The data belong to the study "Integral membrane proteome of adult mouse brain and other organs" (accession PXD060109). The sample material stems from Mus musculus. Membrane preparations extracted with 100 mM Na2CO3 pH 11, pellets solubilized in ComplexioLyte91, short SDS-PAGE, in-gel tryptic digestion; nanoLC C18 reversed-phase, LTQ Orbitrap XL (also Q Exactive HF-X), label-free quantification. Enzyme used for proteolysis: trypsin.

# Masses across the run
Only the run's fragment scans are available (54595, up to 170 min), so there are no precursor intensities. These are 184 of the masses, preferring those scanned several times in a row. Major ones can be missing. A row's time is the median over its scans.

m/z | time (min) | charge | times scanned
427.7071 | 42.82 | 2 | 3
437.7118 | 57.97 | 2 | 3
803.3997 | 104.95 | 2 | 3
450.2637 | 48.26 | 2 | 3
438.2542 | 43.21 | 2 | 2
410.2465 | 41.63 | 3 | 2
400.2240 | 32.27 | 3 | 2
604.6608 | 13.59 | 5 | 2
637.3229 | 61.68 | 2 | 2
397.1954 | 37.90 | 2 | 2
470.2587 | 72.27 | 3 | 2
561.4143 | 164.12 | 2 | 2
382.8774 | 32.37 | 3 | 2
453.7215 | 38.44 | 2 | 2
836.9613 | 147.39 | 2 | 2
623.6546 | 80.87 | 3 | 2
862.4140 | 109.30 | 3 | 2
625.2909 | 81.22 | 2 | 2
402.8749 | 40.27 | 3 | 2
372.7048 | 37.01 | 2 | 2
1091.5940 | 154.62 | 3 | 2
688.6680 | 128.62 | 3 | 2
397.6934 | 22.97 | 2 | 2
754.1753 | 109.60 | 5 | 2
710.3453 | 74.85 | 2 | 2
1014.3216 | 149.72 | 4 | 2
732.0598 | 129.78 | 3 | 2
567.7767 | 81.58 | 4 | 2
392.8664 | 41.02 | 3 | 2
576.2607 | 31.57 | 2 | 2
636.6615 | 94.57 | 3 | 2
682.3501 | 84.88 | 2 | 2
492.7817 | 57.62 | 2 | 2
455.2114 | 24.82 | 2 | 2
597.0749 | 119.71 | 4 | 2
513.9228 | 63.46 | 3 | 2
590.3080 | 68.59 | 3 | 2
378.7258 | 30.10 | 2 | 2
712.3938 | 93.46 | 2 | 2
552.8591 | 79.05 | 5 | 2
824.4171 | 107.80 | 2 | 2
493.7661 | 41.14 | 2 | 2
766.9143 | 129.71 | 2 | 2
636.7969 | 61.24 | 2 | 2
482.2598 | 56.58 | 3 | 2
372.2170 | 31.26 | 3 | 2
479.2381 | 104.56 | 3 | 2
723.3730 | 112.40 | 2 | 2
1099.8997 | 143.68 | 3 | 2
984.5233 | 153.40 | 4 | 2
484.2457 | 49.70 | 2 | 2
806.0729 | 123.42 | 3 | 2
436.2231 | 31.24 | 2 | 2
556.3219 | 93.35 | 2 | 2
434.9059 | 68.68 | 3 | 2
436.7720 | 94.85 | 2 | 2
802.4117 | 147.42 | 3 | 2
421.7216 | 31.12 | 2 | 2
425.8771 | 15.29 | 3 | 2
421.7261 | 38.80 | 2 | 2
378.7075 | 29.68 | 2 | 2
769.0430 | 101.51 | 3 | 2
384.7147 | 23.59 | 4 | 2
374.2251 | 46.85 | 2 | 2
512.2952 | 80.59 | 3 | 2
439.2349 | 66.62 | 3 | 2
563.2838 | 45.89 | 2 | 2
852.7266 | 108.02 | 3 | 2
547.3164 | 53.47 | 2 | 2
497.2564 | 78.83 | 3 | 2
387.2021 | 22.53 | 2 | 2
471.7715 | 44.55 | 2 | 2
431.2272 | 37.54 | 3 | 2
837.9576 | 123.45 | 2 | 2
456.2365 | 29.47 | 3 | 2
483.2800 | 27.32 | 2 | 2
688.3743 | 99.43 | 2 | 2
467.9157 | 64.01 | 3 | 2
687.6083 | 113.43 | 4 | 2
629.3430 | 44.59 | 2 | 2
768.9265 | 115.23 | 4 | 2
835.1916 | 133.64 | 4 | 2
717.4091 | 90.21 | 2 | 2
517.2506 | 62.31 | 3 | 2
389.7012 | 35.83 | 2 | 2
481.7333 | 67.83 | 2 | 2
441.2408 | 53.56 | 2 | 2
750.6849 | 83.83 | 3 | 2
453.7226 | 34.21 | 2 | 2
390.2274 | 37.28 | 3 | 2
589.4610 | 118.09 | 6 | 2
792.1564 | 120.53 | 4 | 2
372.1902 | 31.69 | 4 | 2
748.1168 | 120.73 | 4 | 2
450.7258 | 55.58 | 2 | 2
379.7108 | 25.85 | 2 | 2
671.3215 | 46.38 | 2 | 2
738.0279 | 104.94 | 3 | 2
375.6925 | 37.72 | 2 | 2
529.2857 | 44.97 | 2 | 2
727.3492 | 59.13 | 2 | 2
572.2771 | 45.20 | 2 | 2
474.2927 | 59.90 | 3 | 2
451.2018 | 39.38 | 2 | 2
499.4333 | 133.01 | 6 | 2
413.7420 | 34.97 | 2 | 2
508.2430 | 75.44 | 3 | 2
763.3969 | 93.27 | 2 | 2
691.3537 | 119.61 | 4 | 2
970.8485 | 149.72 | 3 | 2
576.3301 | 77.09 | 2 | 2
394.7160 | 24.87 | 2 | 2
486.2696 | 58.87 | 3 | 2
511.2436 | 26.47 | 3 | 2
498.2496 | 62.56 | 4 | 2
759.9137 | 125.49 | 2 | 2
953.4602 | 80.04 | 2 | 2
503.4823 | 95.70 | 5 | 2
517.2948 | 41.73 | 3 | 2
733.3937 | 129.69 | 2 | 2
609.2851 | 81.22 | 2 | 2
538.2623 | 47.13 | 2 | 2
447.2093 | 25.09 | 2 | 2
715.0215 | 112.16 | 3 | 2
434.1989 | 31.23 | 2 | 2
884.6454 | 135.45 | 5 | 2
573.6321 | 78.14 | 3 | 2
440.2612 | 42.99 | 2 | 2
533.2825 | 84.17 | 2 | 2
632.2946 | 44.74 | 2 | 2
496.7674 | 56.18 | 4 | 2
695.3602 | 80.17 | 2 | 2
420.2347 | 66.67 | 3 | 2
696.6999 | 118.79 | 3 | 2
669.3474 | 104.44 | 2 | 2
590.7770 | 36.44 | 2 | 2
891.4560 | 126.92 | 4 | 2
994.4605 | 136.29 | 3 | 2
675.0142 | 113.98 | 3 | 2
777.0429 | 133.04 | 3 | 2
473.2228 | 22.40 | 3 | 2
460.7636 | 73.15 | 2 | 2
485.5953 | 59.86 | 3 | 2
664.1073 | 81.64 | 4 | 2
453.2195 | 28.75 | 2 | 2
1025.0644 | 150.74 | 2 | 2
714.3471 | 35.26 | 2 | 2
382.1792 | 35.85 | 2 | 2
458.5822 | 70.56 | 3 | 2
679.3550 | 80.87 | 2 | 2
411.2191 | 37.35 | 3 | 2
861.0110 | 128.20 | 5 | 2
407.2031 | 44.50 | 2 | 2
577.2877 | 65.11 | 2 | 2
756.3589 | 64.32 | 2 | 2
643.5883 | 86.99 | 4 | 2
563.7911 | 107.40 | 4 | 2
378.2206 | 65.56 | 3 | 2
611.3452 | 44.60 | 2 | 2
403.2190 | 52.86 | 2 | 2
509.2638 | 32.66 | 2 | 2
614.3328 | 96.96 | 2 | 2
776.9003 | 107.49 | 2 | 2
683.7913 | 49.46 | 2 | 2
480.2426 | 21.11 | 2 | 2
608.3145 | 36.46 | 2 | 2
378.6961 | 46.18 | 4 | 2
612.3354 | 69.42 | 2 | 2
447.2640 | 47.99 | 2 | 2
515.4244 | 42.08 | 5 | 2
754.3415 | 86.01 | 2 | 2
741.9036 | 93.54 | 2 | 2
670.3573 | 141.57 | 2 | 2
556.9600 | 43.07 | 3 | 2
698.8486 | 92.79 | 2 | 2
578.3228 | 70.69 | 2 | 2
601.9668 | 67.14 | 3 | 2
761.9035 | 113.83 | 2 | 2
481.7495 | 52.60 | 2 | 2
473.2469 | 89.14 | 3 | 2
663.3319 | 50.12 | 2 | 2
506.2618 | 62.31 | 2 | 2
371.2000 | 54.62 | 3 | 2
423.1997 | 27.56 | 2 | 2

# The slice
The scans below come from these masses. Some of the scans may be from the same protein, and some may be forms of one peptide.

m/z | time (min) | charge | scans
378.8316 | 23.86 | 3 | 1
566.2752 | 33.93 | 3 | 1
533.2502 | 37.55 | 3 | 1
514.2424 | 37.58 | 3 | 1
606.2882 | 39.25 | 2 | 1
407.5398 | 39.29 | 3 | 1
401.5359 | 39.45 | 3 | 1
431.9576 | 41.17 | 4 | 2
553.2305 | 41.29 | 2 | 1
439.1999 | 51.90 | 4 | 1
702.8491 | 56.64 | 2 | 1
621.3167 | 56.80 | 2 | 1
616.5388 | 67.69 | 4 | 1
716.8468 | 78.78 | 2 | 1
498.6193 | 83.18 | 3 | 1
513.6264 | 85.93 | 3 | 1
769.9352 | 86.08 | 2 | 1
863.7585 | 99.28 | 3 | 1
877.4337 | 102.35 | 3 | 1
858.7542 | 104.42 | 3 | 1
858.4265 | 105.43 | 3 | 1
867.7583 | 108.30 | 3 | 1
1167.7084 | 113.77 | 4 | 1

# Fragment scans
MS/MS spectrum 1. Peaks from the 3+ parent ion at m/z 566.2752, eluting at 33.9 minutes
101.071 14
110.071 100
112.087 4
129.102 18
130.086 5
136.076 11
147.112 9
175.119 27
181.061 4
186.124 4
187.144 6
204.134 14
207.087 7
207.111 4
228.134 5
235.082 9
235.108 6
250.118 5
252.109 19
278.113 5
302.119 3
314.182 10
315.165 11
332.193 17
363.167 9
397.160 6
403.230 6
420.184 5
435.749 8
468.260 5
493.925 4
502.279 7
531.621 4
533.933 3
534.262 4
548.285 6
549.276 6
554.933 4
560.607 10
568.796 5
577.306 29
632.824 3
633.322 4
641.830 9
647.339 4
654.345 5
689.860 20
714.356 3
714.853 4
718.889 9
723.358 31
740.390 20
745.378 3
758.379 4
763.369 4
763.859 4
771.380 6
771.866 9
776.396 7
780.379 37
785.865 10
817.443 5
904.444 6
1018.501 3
Possible sequences:
  HNYEGPETHTSLRR	highly likely
Peaks accounted for: 110.07 = H immonium, 780.38 = y13^2, 723.36 = y12^2, 577.31 = y10^2, 175.12 = y1, 252.11 = b2, 136.08 = Y immonium, 560.61 = p-17^3, 641.83 = y11^2, 771.87 = y13-17^2, 235.08 = b2-17, 435.75 = y7^2, 397.16 = b3-18, 771.38 = y13-18^2, 568.80 = y10-17^2, 278.11 = NY internal, 250.12 = NY-28 internal, 112.09 = R-17 immonium, 714.85 = y12-17^2, 633.32 = y11-17^2, 714.36 = y12-18^2, 632.82 = y11-18^2

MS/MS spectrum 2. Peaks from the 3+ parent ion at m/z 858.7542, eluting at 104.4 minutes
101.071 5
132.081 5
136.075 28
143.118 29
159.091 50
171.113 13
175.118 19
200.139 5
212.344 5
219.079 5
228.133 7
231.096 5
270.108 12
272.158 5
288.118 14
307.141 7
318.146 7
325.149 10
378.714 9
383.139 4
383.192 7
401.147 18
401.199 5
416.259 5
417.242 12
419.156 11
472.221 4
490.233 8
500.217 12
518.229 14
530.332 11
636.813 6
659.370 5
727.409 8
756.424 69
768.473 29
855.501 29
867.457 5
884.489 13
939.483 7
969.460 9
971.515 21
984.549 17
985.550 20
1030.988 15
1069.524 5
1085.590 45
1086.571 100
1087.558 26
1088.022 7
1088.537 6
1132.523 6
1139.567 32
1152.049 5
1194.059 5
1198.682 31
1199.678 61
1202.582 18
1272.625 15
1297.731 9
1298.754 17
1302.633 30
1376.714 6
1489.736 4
Possible sequences:
  AVTELGRPDAEYWN(deam)SQPEILER	almost certain
Peaks accounted for: 756.42 = y6, 159.09 = W immonium, 1139.57 = b11, 1302.63 = b12, 143.12 = a2, 136.08 = Y immonium, 971.52 = y8, 175.12 = y1, 1202.58 = y20^2, 1030.99 = y17^2, 1272.63 = y10, 171.11 = b2, 884.49 = y7, 417.24 = y3, 530.33 = y4, 378.71 = y6^2, 727.41 = b7, 383.19 = b4-18, 939.48 = b9, 636.81 = y10^2, 401.20 = b4, 231.10 = TE internal, 1069.52 = y9-17, 659.37 = y5, 1152.05 = y19^2, 272.16 = b3, 867.46 = y7-17, 101.07 = Q immonium, 1194.06 = y20-17^2

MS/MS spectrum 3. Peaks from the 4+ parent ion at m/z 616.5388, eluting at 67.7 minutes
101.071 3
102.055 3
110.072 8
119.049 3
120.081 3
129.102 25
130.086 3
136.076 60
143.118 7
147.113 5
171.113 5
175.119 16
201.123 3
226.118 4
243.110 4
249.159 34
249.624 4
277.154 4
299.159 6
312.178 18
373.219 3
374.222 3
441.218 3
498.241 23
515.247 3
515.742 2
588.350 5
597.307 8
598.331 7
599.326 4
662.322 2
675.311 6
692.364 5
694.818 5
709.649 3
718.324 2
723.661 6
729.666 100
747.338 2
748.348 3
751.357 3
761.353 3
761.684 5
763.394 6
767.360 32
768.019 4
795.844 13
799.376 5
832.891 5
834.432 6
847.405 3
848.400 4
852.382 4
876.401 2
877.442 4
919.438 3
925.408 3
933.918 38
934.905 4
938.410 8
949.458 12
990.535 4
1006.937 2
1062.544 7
Possible sequences:
  YIYNREEYVRYDSDVGEHR	almost certain
Peaks accounted for: 729.67 = y17^3, 136.08 = Y immonium, 933.92 = b14^2, 249.16 = a2, 767.36 = y18^3, 498.24 = y4, 312.18 = y2, 175.12 = y1, 110.07 = H immonium, 597.31 = y5, 299.16 = y5^2, 675.31 = y16^3, 832.89 = b12^2, 799.38 = y7, 249.62 = y4^2, 277.15 = b2, 748.35 = y12^2, 441.22 = y3, 925.41 = b14-17^2, 102.06 = E immonium, 876.40 = b13^2

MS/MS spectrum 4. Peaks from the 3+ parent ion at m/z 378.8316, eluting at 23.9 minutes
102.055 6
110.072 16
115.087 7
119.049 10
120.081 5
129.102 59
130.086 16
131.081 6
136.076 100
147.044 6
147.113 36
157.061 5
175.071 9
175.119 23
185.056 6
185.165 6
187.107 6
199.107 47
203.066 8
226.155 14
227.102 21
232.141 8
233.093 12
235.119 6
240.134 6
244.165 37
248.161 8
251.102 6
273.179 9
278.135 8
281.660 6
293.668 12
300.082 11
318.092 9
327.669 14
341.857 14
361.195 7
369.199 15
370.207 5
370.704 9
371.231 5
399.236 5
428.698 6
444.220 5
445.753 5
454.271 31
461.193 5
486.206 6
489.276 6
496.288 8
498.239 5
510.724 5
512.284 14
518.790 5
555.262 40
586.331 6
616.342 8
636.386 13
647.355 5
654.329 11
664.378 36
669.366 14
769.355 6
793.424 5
Possible sequences:
  YDSDVGEH(cam)R	more likely than not
Peaks accounted for: 136.08 = Y immonium, 555.26 = y4, 175.12 = y1, 110.07 = H immonium, 369.20 = y2, 327.67 = y5^2, 300.08 = DSD-18 internal, 654.33 = y5, 318.09 = DSD internal, 278.14 = y4^2, 428.70 = y7^2, 251.10 = a2, 769.36 = y6, 102.06 = E immonium, 486.21 = y8^2, 498.24 = y3

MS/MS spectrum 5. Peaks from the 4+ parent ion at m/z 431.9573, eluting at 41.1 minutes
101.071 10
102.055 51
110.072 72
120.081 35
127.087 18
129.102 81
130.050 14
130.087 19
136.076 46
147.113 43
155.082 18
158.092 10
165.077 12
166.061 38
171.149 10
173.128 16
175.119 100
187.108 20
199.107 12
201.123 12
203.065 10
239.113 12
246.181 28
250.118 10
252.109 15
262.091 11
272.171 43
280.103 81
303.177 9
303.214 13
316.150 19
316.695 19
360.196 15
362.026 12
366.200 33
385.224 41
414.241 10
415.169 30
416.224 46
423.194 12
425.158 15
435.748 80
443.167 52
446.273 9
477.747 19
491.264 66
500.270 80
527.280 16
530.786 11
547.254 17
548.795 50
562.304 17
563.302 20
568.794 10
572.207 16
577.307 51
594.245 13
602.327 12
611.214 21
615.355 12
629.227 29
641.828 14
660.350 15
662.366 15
Compared with scan 1, the neutral mass is about 28.00 Da heavier. Recurring here: that scan's y1, y7^2, y10^2 and y11^2. Shifted by that mass: that scan's b2 to 280.10.
Possible sequences:
  (fo)-HNYEGPETHTSLRR	more likely than not
Peaks accounted for: 175.12 = y1, 280.10 = b2, 435.75 = y7^2, 500.27 = y8^2, 110.07 = H immonium, 491.26 = y8-18^2, 443.17 = b3, 102.06 = E immonium, 577.31 = y10^2, 548.80 = y9^2, 136.08 = Y immonium, 385.22 = y6^2, 166.06 = b1, 366.20 = y9^3, 415.17 = a3, 629.23 = b5, 611.21 = b5-18, 316.70 = y5^2, 127.09 = GP-28 internal, 155.08 = GP internal, 173.13 = SL-28 internal, 572.21 = b4, 425.16 = b3-18, 252.11 = a2, 641.83 = y11^2, 201.12 = SL internal, 615.36 = y5-17, 239.11 = TH internal, 262.09 = b2-18, 158.09 = y1-17, 568.79 = y10-17^2

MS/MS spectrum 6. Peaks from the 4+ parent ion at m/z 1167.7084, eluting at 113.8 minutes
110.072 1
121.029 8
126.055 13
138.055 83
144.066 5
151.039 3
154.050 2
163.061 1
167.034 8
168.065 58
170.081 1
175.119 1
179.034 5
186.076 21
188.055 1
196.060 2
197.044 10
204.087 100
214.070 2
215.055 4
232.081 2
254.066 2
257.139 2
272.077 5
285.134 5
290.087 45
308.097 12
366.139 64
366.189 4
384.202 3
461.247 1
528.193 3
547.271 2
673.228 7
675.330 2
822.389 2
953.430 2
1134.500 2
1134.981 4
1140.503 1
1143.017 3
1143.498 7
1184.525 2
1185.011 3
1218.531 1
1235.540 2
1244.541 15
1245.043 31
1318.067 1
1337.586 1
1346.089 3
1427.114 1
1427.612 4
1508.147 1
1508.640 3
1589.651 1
Possible sequences:
  HFVYQFMGEC(cam)YFTNGTQR plus an N-glycan near 2383 Da; its composition is open	highly likely
Peaks accounted for: 204.09 = HexNAc, 138.06 = HexNAc fragment, 366.14 = HexHexNAc, 168.07 = HexNAc-2H2O, 290.09 = NeuGc-H2O, 1245.04 = Y1^2 13C, 186.08 = HexNAc-H2O, 1244.54 = Y1^2, 308.10 = NeuGc, 285.13 = b2, 144.07 = HexNAc fragment, 366.19 = b3-18, 1508.64 = Y4^2 13C, 1346.09 = Y2^2, 528.19 = Hex2HexNAc, 1143.02 = Y0^2, 384.20 = b3, 953.43 = b7, 822.39 = b6, 547.27 = b4, 675.33 = b5, 257.14 = a2, 110.07 = H immonium, 175.12 = y1, 461.25 = y4, 1427.11 = Y3^2, 1508.15 = Y4^2

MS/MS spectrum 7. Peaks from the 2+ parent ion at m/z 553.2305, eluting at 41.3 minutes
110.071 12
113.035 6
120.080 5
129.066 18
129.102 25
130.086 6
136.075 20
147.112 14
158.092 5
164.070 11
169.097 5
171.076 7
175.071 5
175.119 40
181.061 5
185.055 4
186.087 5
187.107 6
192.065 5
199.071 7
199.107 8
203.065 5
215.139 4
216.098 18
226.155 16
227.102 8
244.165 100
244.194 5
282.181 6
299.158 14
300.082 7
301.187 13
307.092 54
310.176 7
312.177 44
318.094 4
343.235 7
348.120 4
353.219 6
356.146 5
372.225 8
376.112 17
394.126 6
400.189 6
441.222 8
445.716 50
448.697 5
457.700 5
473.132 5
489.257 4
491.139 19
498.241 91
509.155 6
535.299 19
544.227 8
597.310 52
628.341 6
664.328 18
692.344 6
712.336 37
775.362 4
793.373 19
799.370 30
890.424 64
Relative to scan 3, the neutral mass is about 1357.68 Da lighter. Recurring here: that scan's y1, y2, y3, y4, y5, y5^2 and y7.
Possible sequences:
  (fo)-YDSDVGEHR	highly likely
Peaks accounted for: 498.24 = y4, 307.09 = b2, 597.31 = y5, 312.18 = y2, 175.12 = y1, 712.34 = y6, 799.37 = y7, 136.08 = Y immonium, 491.14 = b4-18, 376.11 = b3-18, 299.16 = y5^2, 110.07 = H immonium, 164.07 = a1, 544.23 = p-18^2, 441.22 = y3, 300.08 = DSD-18 internal, 400.19 = y7^2, 394.13 = b3, 509.16 = b4, 192.07 = b1, 158.09 = y1-17, 448.70 = y8-18^2, 203.07 = DS internal, 457.70 = y8^2, 175.07 = DS-28 internal, 318.09 = DSD internal, 185.06 = DS-18 internal

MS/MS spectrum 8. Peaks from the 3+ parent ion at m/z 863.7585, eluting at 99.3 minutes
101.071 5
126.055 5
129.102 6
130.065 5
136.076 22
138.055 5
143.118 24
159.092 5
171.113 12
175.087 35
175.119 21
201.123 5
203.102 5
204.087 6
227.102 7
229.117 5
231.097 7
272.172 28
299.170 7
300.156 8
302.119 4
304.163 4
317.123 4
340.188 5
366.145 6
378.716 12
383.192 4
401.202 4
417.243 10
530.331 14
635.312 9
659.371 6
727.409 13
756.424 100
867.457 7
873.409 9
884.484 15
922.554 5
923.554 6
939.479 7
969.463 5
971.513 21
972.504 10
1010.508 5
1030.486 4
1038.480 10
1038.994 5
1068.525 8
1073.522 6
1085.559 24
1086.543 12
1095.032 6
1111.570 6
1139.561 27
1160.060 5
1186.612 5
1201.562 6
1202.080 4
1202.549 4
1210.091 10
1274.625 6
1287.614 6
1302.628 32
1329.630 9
Compared with scan 2, the neutral mass is about 15.01 Da heavier. The peaks in common include that scan's y1, y3, y4, y5, y6, y6^2, y7 and y8. Moved by the same mass, divided by the ion's charge: scan 2's y10 to 1287.61, y17^2 to 1038.48, y20^2 to 1210.09.
Possible sequences:
  AVTELGRPDAEYW(ox)NSQPEILER	highly likely
Peaks accounted for: 756.42 = y6, 1302.63 = b12, 1139.56 = b11, 143.12 = a2, 1085.56 = y9, 136.08 = Y immonium, 971.51 = y8, 175.12 = y1, 884.48 = y7, 530.33 = y4, 727.41 = b7, 171.11 = b2, 378.72 = y6^2, 1210.09 = y20^2, 1038.48 = y17^2, 417.24 = y3, 635.31 = y10-18^2, 1068.53 = y9-17, 300.16 = ELG internal, 231.10 = TE internal, 939.48 = b9, 227.10 = PE internal, 867.46 = y7-17, 659.37 = y5, 1287.61 = y10, 1111.57 = a11, 1201.56 = y20-17^2, 366.15 = YW(ox) internal, 1095.03 = y18^2, 201.12 = VT internal, 340.19 = PEI internal, 159.09 = W immonium, 101.07 = Q immonium, 203.10 = TE-28 internal, 304.16 = y2, 317.12 = W(ox)N internal, 383.19 = b4-18, 401.20 = b4

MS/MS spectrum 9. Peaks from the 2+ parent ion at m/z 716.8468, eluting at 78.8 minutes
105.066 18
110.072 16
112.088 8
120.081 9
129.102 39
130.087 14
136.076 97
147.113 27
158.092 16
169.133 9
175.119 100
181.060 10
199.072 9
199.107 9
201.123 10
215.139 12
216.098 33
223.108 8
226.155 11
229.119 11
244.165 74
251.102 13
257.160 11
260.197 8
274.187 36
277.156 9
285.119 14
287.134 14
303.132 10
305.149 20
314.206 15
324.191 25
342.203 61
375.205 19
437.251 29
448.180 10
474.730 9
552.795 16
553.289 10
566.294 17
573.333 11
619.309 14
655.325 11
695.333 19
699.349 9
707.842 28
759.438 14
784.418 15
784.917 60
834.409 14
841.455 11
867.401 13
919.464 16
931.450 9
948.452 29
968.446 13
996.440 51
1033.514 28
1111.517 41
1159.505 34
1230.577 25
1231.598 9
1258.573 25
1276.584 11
Possible sequences:
  (fo)-YIYNREEYVR	highly likely
Peaks accounted for: 175.12 = y1, 136.08 = Y immonium, 996.44 = b7, 1111.52 = y8-17, 274.19 = y2, 1159.51 = b8, 437.25 = y3, 948.45 = y7-17, 707.84 = p-18^2, 1230.58 = a9, 1258.57 = b9, 305.15 = b2, 695.33 = y5, 566.29 = y4, 158.09 = y1-17, 834.41 = y6-17, 968.45 = a7, 867.40 = b6, 257.16 = y2-17, 474.73 = y7-17^2, 277.16 = a2, 112.09 = R-17 immonium

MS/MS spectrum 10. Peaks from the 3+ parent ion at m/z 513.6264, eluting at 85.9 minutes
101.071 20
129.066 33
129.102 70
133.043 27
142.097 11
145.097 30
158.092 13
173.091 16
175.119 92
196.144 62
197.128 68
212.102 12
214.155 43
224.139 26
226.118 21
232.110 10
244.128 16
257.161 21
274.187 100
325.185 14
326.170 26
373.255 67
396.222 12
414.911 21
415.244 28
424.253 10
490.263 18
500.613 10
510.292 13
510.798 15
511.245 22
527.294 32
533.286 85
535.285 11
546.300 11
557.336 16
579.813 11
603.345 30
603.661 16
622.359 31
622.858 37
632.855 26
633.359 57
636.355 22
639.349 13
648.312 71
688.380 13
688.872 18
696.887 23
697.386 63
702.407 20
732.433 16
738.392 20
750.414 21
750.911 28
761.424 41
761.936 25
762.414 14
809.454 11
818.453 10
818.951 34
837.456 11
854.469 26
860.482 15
Possible sequences:
  RLEQPNVVIS(fo)LSR	less likely
  RLEQPNVVISLS(fo)R	less likely
The doubt is over which residue is modified.
Fragments explained for the leading candidate: 175.12 = y1, 527.29 = b4, 603.35 = y5, 702.41 = y6, 101.07 = Q immonium, 738.39 = b6, 490.26 = y4, 158.09 = y1-17, 837.46 = b7

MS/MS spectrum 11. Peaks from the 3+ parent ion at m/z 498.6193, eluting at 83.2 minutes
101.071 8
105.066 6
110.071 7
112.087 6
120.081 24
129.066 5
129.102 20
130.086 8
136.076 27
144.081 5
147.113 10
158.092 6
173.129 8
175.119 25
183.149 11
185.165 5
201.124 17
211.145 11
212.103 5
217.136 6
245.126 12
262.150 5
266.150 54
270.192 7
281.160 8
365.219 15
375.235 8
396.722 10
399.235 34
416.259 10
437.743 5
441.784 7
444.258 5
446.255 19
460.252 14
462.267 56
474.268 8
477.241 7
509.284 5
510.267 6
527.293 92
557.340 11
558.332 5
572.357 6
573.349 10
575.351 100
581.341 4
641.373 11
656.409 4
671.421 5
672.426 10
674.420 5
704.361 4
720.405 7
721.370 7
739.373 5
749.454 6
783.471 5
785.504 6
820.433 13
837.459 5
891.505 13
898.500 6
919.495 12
Possible sequences:
  RLEQPN(-nh3)VVISLSR	more likely than not
Peaks accounted for: 575.35 = y5, 527.29 = b4, 462.27 = y4, 399.24 = b3, 175.12 = y1, 201.12 = IS internal, 460.25 = b8^2, 891.51 = a8, 820.43 = b7, 919.50 = b8, 245.13 = y2-17, 557.34 = y5-18, 173.13 = IS-28 internal, 375.24 = y3, 101.07 = Q immonium, 270.19 = b2, 721.37 = b6, 510.27 = b4-17, 158.09 = y1-17, 112.09 = R-17 immonium, 444.26 = y4-18, 674.42 = y6, 509.28 = b4-18, 262.15 = y2, 656.41 = y6-18

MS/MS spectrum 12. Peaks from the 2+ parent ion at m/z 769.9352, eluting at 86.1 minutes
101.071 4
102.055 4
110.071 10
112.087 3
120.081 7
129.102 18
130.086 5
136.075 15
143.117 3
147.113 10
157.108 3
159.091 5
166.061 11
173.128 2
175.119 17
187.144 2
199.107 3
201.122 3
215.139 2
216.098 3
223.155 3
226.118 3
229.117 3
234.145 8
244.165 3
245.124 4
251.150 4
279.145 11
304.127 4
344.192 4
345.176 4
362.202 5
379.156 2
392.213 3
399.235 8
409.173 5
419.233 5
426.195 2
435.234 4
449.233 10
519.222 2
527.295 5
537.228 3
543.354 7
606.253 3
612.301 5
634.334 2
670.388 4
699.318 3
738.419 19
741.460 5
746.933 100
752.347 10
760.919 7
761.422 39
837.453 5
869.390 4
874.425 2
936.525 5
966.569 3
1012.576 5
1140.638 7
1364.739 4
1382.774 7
Possible sequences:
  RLEQPNVVIS(fo)LSR	more likely than not
  RLEQPNVVISLS(fo)R	less likely
The doubt is over which residue is modified.
Fragments explained for the leading candidate: 761.42 = p-17^2, 175.12 = y1, 399.24 = b3, 1382.77 = y12, 1140.64 = y10, 1012.58 = y9, 527.30 = b4, 837.45 = b7, 419.23 = b7^2, 936.53 = b8, 1364.74 = b12, 102.06 = E immonium, 245.12 = y2-17, 101.07 = Q immonium, 157.11 = y1-18, 112.09 = R-17 immonium

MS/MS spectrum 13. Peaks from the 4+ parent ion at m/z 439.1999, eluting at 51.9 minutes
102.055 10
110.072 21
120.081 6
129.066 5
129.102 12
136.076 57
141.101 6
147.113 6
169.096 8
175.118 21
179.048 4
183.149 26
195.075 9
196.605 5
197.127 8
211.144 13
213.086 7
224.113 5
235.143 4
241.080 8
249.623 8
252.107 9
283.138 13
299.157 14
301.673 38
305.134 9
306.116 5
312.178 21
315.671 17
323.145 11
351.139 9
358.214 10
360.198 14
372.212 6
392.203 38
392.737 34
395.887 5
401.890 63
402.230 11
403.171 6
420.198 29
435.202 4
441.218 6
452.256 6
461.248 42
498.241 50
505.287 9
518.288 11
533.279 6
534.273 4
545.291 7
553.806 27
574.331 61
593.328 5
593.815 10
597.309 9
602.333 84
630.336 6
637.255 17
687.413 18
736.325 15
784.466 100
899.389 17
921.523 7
Against scan 3, the neutral mass is about 709.36 Da lighter. Recurring here: scan 3's y1, y2, y3, y4, y4^2, y5 and y5^2.
Possible sequences:
  EEYVRYDSDVGEHR	highly likely
Peaks accounted for: 136.08 = Y immonium, 498.24 = y4, 110.07 = H immonium, 175.12 = y1, 312.18 = y2, 299.16 = y5^2, 102.06 = a1, 597.31 = y5, 249.62 = y4^2, 241.08 = b2-18, 441.22 = y3
Another precursor seems to contribute: LPANHPLLTGQR/3 at m/z 439.59, with 211.14 = b2, 360.20 = y3, 461.25 = y4, 533.28 = b5, 574.33 = y5, 630.34 = b6, 687.41 = y6, 784.47 = y7, 921.52 = y8

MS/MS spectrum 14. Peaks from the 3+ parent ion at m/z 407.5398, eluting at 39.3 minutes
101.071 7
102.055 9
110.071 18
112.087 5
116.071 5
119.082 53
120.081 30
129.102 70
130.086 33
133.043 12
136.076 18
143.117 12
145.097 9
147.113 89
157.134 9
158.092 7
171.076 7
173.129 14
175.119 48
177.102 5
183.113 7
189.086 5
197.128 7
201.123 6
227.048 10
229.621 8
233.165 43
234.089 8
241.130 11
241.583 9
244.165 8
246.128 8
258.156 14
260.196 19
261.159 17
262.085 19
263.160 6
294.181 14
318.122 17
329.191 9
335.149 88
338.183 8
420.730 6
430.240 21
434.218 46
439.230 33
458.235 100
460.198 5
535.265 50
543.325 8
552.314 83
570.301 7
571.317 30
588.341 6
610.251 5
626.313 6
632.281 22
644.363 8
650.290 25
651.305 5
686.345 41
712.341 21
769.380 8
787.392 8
Possible sequences:
  TRAELDTVC(cam)R	almost certain
Peaks accounted for: 458.24 = b4, 335.15 = y2, 535.27 = y4, 175.12 = y1, 434.22 = y3, 686.35 = b6, 571.32 = b5, 650.29 = y5, 632.28 = y5-18, 430.24 = a4, 318.12 = y2-17, 258.16 = b2, 133.04 = C(cam) immonium, 241.13 = b2-17, 102.06 = E immonium, 329.19 = b3, 543.33 = a5, 229.62 = b4^2, 769.38 = b7-18, 787.39 = b7, 158.09 = y1-17, 112.09 = R-17 immonium

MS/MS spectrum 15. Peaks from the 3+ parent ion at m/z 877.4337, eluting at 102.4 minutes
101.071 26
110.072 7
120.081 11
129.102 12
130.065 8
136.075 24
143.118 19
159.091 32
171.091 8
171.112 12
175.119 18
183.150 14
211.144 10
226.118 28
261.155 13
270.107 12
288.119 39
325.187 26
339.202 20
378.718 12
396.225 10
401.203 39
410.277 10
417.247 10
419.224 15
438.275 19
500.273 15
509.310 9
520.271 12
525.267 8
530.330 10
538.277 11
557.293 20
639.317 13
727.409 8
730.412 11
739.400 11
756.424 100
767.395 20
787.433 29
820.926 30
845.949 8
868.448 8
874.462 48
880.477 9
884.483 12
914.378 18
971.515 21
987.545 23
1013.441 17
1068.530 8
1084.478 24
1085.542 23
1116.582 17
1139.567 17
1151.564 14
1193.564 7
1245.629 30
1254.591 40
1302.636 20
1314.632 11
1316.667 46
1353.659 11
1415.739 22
Possible sequences: unidentified

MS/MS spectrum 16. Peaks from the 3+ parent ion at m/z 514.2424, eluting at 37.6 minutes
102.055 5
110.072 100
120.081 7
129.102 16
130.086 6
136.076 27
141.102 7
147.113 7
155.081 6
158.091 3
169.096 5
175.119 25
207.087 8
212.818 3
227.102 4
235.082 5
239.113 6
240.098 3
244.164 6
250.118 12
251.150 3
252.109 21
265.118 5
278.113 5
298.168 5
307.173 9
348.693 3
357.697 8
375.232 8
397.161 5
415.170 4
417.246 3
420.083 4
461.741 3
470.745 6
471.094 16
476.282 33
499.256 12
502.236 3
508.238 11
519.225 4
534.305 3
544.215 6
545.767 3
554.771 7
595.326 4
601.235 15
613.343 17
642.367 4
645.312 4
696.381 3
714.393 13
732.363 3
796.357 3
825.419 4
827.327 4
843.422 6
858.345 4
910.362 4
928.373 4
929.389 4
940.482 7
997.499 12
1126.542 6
Against scan 1, this peptide measures about 156.10 Da lighter. Recurring here: scan 1's b2 and y1. Moved by the same mass, divided by the ion's charge: scan 1's y7^2 to 357.70 (y6^2 here), y10^2 to 499.26 (y9^2 here), y12^2 to 645.31 (y11^2 here).
Possible sequences:
  HNYEGPETHTSLR	almost certain
Peaks accounted for: 110.07 = H immonium, 476.28 = y4, 136.08 = Y immonium, 175.12 = y1, 252.11 = b2, 613.34 = y5, 601.24 = b5, 714.39 = y6, 250.12 = NY-28 internal, 997.50 = y9, 499.26 = y9^2, 508.24 = p-18^3, 307.17 = y5^2, 375.23 = y3, 357.70 = y6^2, 554.77 = y10-18^2, 940.48 = y8, 544.22 = b4, 843.42 = y7, 1126.54 = y10, 155.08 = GP internal, 470.75 = y8^2, 239.11 = TH internal, 102.06 = E immonium, 397.16 = b3-18, 235.08 = b2-17, 278.11 = NY internal, 298.17 = y5-18^2, 910.36 = b8-18, 825.42 = y7-18, 928.37 = b8, 645.31 = y11^2, 227.10 = PE internal, 415.17 = b3, 595.33 = y5-18, 827.33 = b7, 696.38 = y6-18, 158.09 = y1-17, 348.69 = y6-18^2, 461.74 = y8-18^2

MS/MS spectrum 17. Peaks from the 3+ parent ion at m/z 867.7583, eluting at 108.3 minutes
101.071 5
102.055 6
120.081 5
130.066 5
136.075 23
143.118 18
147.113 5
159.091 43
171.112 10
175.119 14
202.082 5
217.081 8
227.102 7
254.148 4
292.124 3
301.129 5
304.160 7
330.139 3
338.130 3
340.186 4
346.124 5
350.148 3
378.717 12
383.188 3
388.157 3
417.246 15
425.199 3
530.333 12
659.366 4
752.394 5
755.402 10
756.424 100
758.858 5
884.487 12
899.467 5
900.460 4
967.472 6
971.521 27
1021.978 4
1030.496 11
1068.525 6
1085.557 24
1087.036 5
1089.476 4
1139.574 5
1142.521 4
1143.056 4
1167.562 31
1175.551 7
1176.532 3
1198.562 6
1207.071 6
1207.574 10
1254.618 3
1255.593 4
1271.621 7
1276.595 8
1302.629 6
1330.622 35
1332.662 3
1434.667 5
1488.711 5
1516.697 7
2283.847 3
Compared with scan 8, the neutral mass is about 12.00 Da heavier. Recurring here: that scan's y3, y4, y5, y6, y6^2, y7, y8 and y9.
Possible sequences:
  AVT(fo)ELGRPDAEYWNSQPEILER	about even
  (fo)-AVTELGRPDAEYWNSQPEILER	less likely
The doubt is over which residue is modified.
Fragments explained for the leading candidate: 756.42 = y6, 159.09 = W immonium, 1330.62 = b12, 1167.56 = b11, 971.52 = y8, 1085.56 = y9, 136.08 = Y immonium, 143.12 = a2, 417.25 = y3, 175.12 = y1, 378.72 = y6^2, 530.33 = y4, 884.49 = y7, 1030.50 = y17^2, 755.40 = b7, 1207.57 = y20-17^2, 171.11 = b2, 1271.62 = y10, 304.16 = y2, 1516.70 = b13, 227.10 = PE internal, 1068.53 = y9-17, 102.06 = E immonium, 967.47 = b9, 1302.63 = a12, 1207.07 = y20-18^2, 1488.71 = a13, 202.08 = NS internal, 1087.04 = y18^2, 101.07 = Q immonium, 1139.57 = a11, 301.13 = WN internal, 758.86 = b13^2, 1143.06 = y19-17^2, 659.37 = y5, 340.19 = PEI internal, 1021.98 = y17-17^2, 330.14 = NSQ internal, 350.15 = YW internal, 1254.62 = y10-17

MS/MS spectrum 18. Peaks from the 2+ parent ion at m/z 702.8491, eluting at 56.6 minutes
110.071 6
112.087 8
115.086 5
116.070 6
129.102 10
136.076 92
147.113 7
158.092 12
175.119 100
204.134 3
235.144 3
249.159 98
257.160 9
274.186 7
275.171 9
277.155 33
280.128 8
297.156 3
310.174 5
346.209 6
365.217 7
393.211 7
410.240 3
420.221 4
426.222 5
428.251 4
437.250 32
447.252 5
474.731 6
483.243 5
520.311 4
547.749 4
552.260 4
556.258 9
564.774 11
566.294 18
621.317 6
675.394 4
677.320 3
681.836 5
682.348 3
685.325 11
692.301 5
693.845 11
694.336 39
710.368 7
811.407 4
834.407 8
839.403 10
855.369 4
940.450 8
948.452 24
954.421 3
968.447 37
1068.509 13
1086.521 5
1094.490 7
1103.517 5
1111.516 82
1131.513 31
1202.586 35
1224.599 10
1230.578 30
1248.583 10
Against scan 9, this peptide measures about 28.00 Da lighter. Shared peaks include that scan's y1, y2, y3 and y4. Shifted by that mass: scan 9's b2 to 277.16, b6 to 839.40, b7 to 968.45, b8 to 1131.51, b9 to 1230.58.
Possible sequences:
  YIYNREEYVR	almost certain
Peaks accounted for: 175.12 = y1, 249.16 = a2, 136.08 = Y immonium, 1111.52 = y8-17, 694.34 = p-17^2, 968.45 = b7, 1202.59 = a9, 277.16 = b2, 437.25 = y3, 1131.51 = b8, 1230.58 = b9, 948.45 = y7-17, 566.29 = y4, 158.09 = y1-17, 564.77 = y8^2, 693.85 = p-18^2, 1224.60 = y9-17, 839.40 = b6, 556.26 = y8-17^2, 257.16 = y2-17, 834.41 = y6-17, 940.45 = a7, 112.09 = R-17 immonium, 710.37 = b5, 274.19 = y2, 474.73 = y7-17^2, 621.32 = y9^2, 483.24 = y7^2, 1103.52 = a8, 426.22 = y6^2, 811.41 = a6, 420.22 = y3-17, 677.32 = y5-18

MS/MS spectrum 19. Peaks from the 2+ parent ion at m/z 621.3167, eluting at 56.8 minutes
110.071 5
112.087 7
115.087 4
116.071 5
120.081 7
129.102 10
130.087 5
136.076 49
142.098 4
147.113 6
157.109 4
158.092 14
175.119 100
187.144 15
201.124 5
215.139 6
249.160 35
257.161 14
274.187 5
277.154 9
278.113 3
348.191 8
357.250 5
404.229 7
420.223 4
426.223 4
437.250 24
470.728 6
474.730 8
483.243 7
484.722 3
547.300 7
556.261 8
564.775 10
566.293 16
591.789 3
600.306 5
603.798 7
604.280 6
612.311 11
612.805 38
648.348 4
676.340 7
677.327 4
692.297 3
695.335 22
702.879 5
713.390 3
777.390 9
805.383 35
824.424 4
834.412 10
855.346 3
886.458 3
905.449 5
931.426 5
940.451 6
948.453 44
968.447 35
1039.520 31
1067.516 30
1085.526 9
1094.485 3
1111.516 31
Relative to scan 18, the neutral mass is about 163.06 Da lighter. Shared peaks include that scan's y1, y2, y3, y4, y6^2, y7^2 and y8^2. Moved by the same mass: scan 18's b5 to 547.30 (b4 here), b6 to 676.34 (b5 here), b7 to 805.38 (b6 here), b8 to 968.45 (b7 here), b9 to 1067.52 (b8 here).
Possible sequences:
  IYNREEYVR	almost certain
Peaks accounted for: 175.12 = y1, 136.08 = Y immonium, 948.45 = y7-17, 612.81 = p-17^2, 249.16 = a2, 968.45 = b7, 805.38 = b6, 1111.52 = y8-17, 1039.52 = a8, 1067.52 = b8, 437.25 = y3, 695.34 = y5, 566.29 = y4, 158.09 = y1-17, 257.16 = y2-17, 612.31 = p-18^2, 564.78 = y8^2, 834.41 = y6-17, 277.15 = b2, 777.39 = a6, 474.73 = y7-17^2, 556.26 = y8-17^2, 676.34 = b5, 112.09 = R-17 immonium, 547.30 = b4, 483.24 = y7^2, 940.45 = a7, 274.19 = y2, 677.33 = y5-18, 426.22 = y6^2, 420.22 = y3-17, 648.35 = a5, 157.11 = y1-18, 484.72 = b7^2, 278.11 = YN internal

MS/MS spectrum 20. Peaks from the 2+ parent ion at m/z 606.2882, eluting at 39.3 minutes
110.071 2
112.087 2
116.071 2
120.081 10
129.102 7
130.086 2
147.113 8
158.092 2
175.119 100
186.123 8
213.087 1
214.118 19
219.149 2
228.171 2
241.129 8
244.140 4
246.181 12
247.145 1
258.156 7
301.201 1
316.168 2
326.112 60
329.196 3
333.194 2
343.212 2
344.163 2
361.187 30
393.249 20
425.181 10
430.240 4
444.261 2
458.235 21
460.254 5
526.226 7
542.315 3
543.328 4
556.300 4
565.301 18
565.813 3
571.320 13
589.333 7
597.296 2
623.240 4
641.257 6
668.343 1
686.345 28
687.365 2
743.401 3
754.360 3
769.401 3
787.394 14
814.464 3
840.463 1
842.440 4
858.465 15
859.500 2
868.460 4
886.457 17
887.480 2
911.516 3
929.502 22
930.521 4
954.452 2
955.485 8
Relative to scan 14, this peptide measures about 9.04 Da lighter. The peaks in common include scan 14's b2, b3, b4, b5, b6, b7 and y1. Moved by the same mass: scan 14's y2 to 326.11, y3 to 425.18, y4 to 526.23, y5 to 641.26.
Possible sequences:
  TRAELDTVC(triox)R	highly likely
Peaks accounted for: 175.12 = y1, 326.11 = y2, 686.35 = b6, 458.24 = b4, 886.46 = b8, 858.47 = a8, 787.39 = b7, 571.32 = b5, 425.18 = y3, 241.13 = b2-17, 526.23 = y4, 258.16 = b2, 641.26 = y5, 868.46 = b8-18, 430.24 = a4, 623.24 = y5-18, 543.33 = a5, 329.20 = b3, 112.09 = R-17 immonium, 158.09 = y1-17, 301.20 = a3

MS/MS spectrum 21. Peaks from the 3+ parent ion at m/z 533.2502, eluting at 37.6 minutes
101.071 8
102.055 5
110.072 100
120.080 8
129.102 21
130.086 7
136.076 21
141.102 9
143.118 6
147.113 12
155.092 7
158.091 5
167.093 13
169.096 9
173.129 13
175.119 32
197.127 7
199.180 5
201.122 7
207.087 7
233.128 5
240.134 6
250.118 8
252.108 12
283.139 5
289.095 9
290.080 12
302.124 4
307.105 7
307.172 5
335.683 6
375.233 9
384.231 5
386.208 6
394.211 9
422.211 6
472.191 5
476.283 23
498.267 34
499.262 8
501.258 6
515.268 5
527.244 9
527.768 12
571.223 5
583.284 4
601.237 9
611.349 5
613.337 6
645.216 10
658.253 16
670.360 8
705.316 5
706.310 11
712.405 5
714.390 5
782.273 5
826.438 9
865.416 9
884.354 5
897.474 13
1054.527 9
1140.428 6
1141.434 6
Possible sequences:
  HNYEGPE(cam)THTSLR	about even
  HNYEGPETH(cam)TSLR	less likely
  HNYE(cam)GPETHTSLR	less likely
The doubt is over which residue is modified.
Fragments explained for the leading candidate: 110.07 = H immonium, 175.12 = y1, 476.28 = y4, 136.08 = Y immonium, 173.13 = SL-28 internal, 252.11 = b2, 527.77 = y9^2, 601.24 = b5, 375.23 = y3, 1054.53 = y9, 527.24 = p-18^3, 499.26 = y8^2, 201.12 = SL internal, 613.34 = y5, 714.39 = y6, 884.35 = b7, 102.06 = E immonium, 158.09 = y1-17, 307.17 = y5^2, 583.28 = y10-18^2

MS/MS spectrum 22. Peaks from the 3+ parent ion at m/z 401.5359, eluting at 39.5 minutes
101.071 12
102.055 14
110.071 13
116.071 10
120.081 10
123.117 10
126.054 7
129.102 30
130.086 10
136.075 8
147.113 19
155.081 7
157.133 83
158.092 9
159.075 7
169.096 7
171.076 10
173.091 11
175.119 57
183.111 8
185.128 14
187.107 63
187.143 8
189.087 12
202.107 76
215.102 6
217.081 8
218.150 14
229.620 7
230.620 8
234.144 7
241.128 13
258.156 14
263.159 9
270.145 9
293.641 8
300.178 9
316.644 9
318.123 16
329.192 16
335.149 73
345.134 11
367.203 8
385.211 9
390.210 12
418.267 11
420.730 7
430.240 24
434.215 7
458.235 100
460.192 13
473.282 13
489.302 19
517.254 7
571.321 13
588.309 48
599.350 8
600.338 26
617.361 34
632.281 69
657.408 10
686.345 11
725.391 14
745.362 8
Relative to scan 14, this peptide measures about 18.01 Da lighter. Recurring here: scan 14's b3, b4, b4^2, b5, b6, y1, y2 and y3. Moved by the same mass: that scan's y4 to 517.25, y5 to 632.28.
Possible sequences:
  TRAELDT(-h2o)VC(cam)R	highly likely
Peaks accounted for: 458.24 = b4, 335.15 = y2, 632.28 = y5, 175.12 = y1, 430.24 = a4, 329.19 = b3, 318.12 = y2-17, 258.16 = b2, 102.06 = E immonium, 241.13 = b2-17, 571.32 = b5, 686.35 = b6, 316.64 = y5^2, 158.09 = y1-17, 745.36 = y6, 229.62 = b4^2, 434.22 = y3, 517.25 = y4

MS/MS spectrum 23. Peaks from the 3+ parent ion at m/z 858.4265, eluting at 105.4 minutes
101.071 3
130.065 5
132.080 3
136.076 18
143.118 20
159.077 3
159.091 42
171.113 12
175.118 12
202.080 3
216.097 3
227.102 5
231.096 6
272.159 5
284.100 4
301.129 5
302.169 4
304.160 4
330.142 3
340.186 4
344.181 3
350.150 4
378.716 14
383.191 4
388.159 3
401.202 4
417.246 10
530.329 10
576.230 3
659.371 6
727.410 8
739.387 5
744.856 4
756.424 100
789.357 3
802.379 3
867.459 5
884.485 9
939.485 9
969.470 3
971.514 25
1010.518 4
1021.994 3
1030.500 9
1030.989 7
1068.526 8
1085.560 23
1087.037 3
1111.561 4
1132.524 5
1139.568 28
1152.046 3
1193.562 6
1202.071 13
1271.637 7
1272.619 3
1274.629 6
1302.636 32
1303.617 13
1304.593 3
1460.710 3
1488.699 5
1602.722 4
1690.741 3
Against scan 2, this peptide measures about 0.98 Da lighter. The peaks in common include scan 2's y1, y3, y4, y5, y6, y6^2, y7 and y8. Moved by the same mass, divided by the ion's charge: scan 2's y10 to 1271.64, y17^2 to 1030.50, y20^2 to 1202.07.
Possible sequences:
  AVTELGRPDAEYWNSQPEILER	almost certain
Peaks accounted for: 756.42 = y6, 159.09 = W immonium, 1302.64 = b12, 1139.57 = b11, 971.51 = y8, 1085.56 = y9, 143.12 = a2, 136.08 = Y immonium, 378.72 = y6^2, 1202.07 = y20^2, 175.12 = y1, 171.11 = b2, 417.25 = y3, 530.33 = y4, 939.49 = b9, 884.49 = y7, 1030.50 = y17^2, 727.41 = b7, 1068.53 = y9-17, 1271.64 = y10, 1193.56 = y20-17^2, 659.37 = y5, 231.10 = TE internal, 1274.63 = a12, 301.13 = WN internal, 867.46 = y7-17, 1488.70 = b13, 272.16 = b3, 227.10 = PE internal, 340.19 = PEI internal, 383.19 = b4-18, 1010.52 = b10, 744.86 = b13^2, 401.20 = b4, 304.16 = y2, 350.15 = YW internal, 1087.04 = y18^2, 576.23 = PDAEY internal, 202.08 = NS internal, 330.14 = NSQ internal, 1021.99 = y17-17^2, 344.18 = TEL internal, 216.10 = SQ internal, 101.07 = Q immonium, 1460.71 = a13, 388.16 = WNS internal

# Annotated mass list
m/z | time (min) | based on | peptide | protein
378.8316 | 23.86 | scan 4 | YDSDVGEH(cam)R (uncertain) | H2-Ab1, if the peptide is right
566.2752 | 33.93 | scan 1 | HNYEGPETHTSLRR | H2-Ab1
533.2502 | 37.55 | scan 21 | HNYEGPE(cam)THTSLR (only a guess) | H2-Ab1, if the peptide is right
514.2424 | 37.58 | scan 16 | HNYEGPETHTSLR | H2-Ab1
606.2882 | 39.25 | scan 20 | TRAELDTVC(triox)R | H2-Ab1 (or a close relative)
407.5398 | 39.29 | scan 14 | TRAELDTVC(cam)R | H2-Ab1 (or a close relative)
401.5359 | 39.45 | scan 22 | TRAELDT(-h2o)VC(cam)R | H2-Ab1 (or a close relative)
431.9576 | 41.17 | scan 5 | (fo)-HNYEGPETHTSLRR (uncertain) | H2-Ab1, if the peptide is right
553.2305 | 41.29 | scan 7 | (fo)-YDSDVGEHR | H2-Ab1
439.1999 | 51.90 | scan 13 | EEYVRYDSDVGEHR | H2-Ab1
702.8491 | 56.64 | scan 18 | YIYNREEYVR | H2-Ab1 (or a close relative)
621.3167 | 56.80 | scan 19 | IYNREEYVR | H2-Ab1 (or a close relative)
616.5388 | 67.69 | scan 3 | YIYNREEYVRYDSDVGEHR | H2-Ab1
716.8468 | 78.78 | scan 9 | (fo)-YIYNREEYVR | H2-Ab1 (or a close relative)
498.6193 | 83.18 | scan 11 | RLEQPN(-nh3)VVISLSR (uncertain) | H2-Ab1 (or a close relative), if the peptide is right
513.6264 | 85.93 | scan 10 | RLEQPNVVIS(fo)LSR (only a guess) | H2-Ab1 (or a close relative), if the peptide is right
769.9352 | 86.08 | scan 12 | RLEQPNVVIS(fo)LSR (site uncertain) | H2-Ab1 (or a close relative)
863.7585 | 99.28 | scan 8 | AVTELGRPDAEYW(ox)NSQPEILER | H2-Ab1
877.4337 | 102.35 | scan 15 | unassigned | -
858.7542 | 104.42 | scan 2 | AVTELGRPDAEYWN(deam)SQPEILER | H2-Ab1
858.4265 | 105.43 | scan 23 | AVTELGRPDAEYWNSQPEILER | H2-Ab1
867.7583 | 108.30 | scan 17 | AVT(fo)ELGRPDAEYWNSQPEILER (uncertain) | H2-Ab1, if the peptide is right
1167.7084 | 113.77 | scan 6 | HFVYQFMGEC(cam)YFTNGTQR carrying about 2383 Da of N-glycan of unsettled composition | H2-Ab1

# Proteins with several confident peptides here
- Scans 1, 2, 3, 6, 7, 8, 9, 12, 13, 14, 16, 18, 19, 20, 22 and 23: 11 peptides of H-2 class II histocompatibility antigen, A beta chain (H2-Ab1, P14483). These scans cover residues 33-50 and 57-133 of its 265 residues. 4 of the peptides could also come from a close relative. Scans 4, 5, 10, 11, 17 and 21 may belong here too.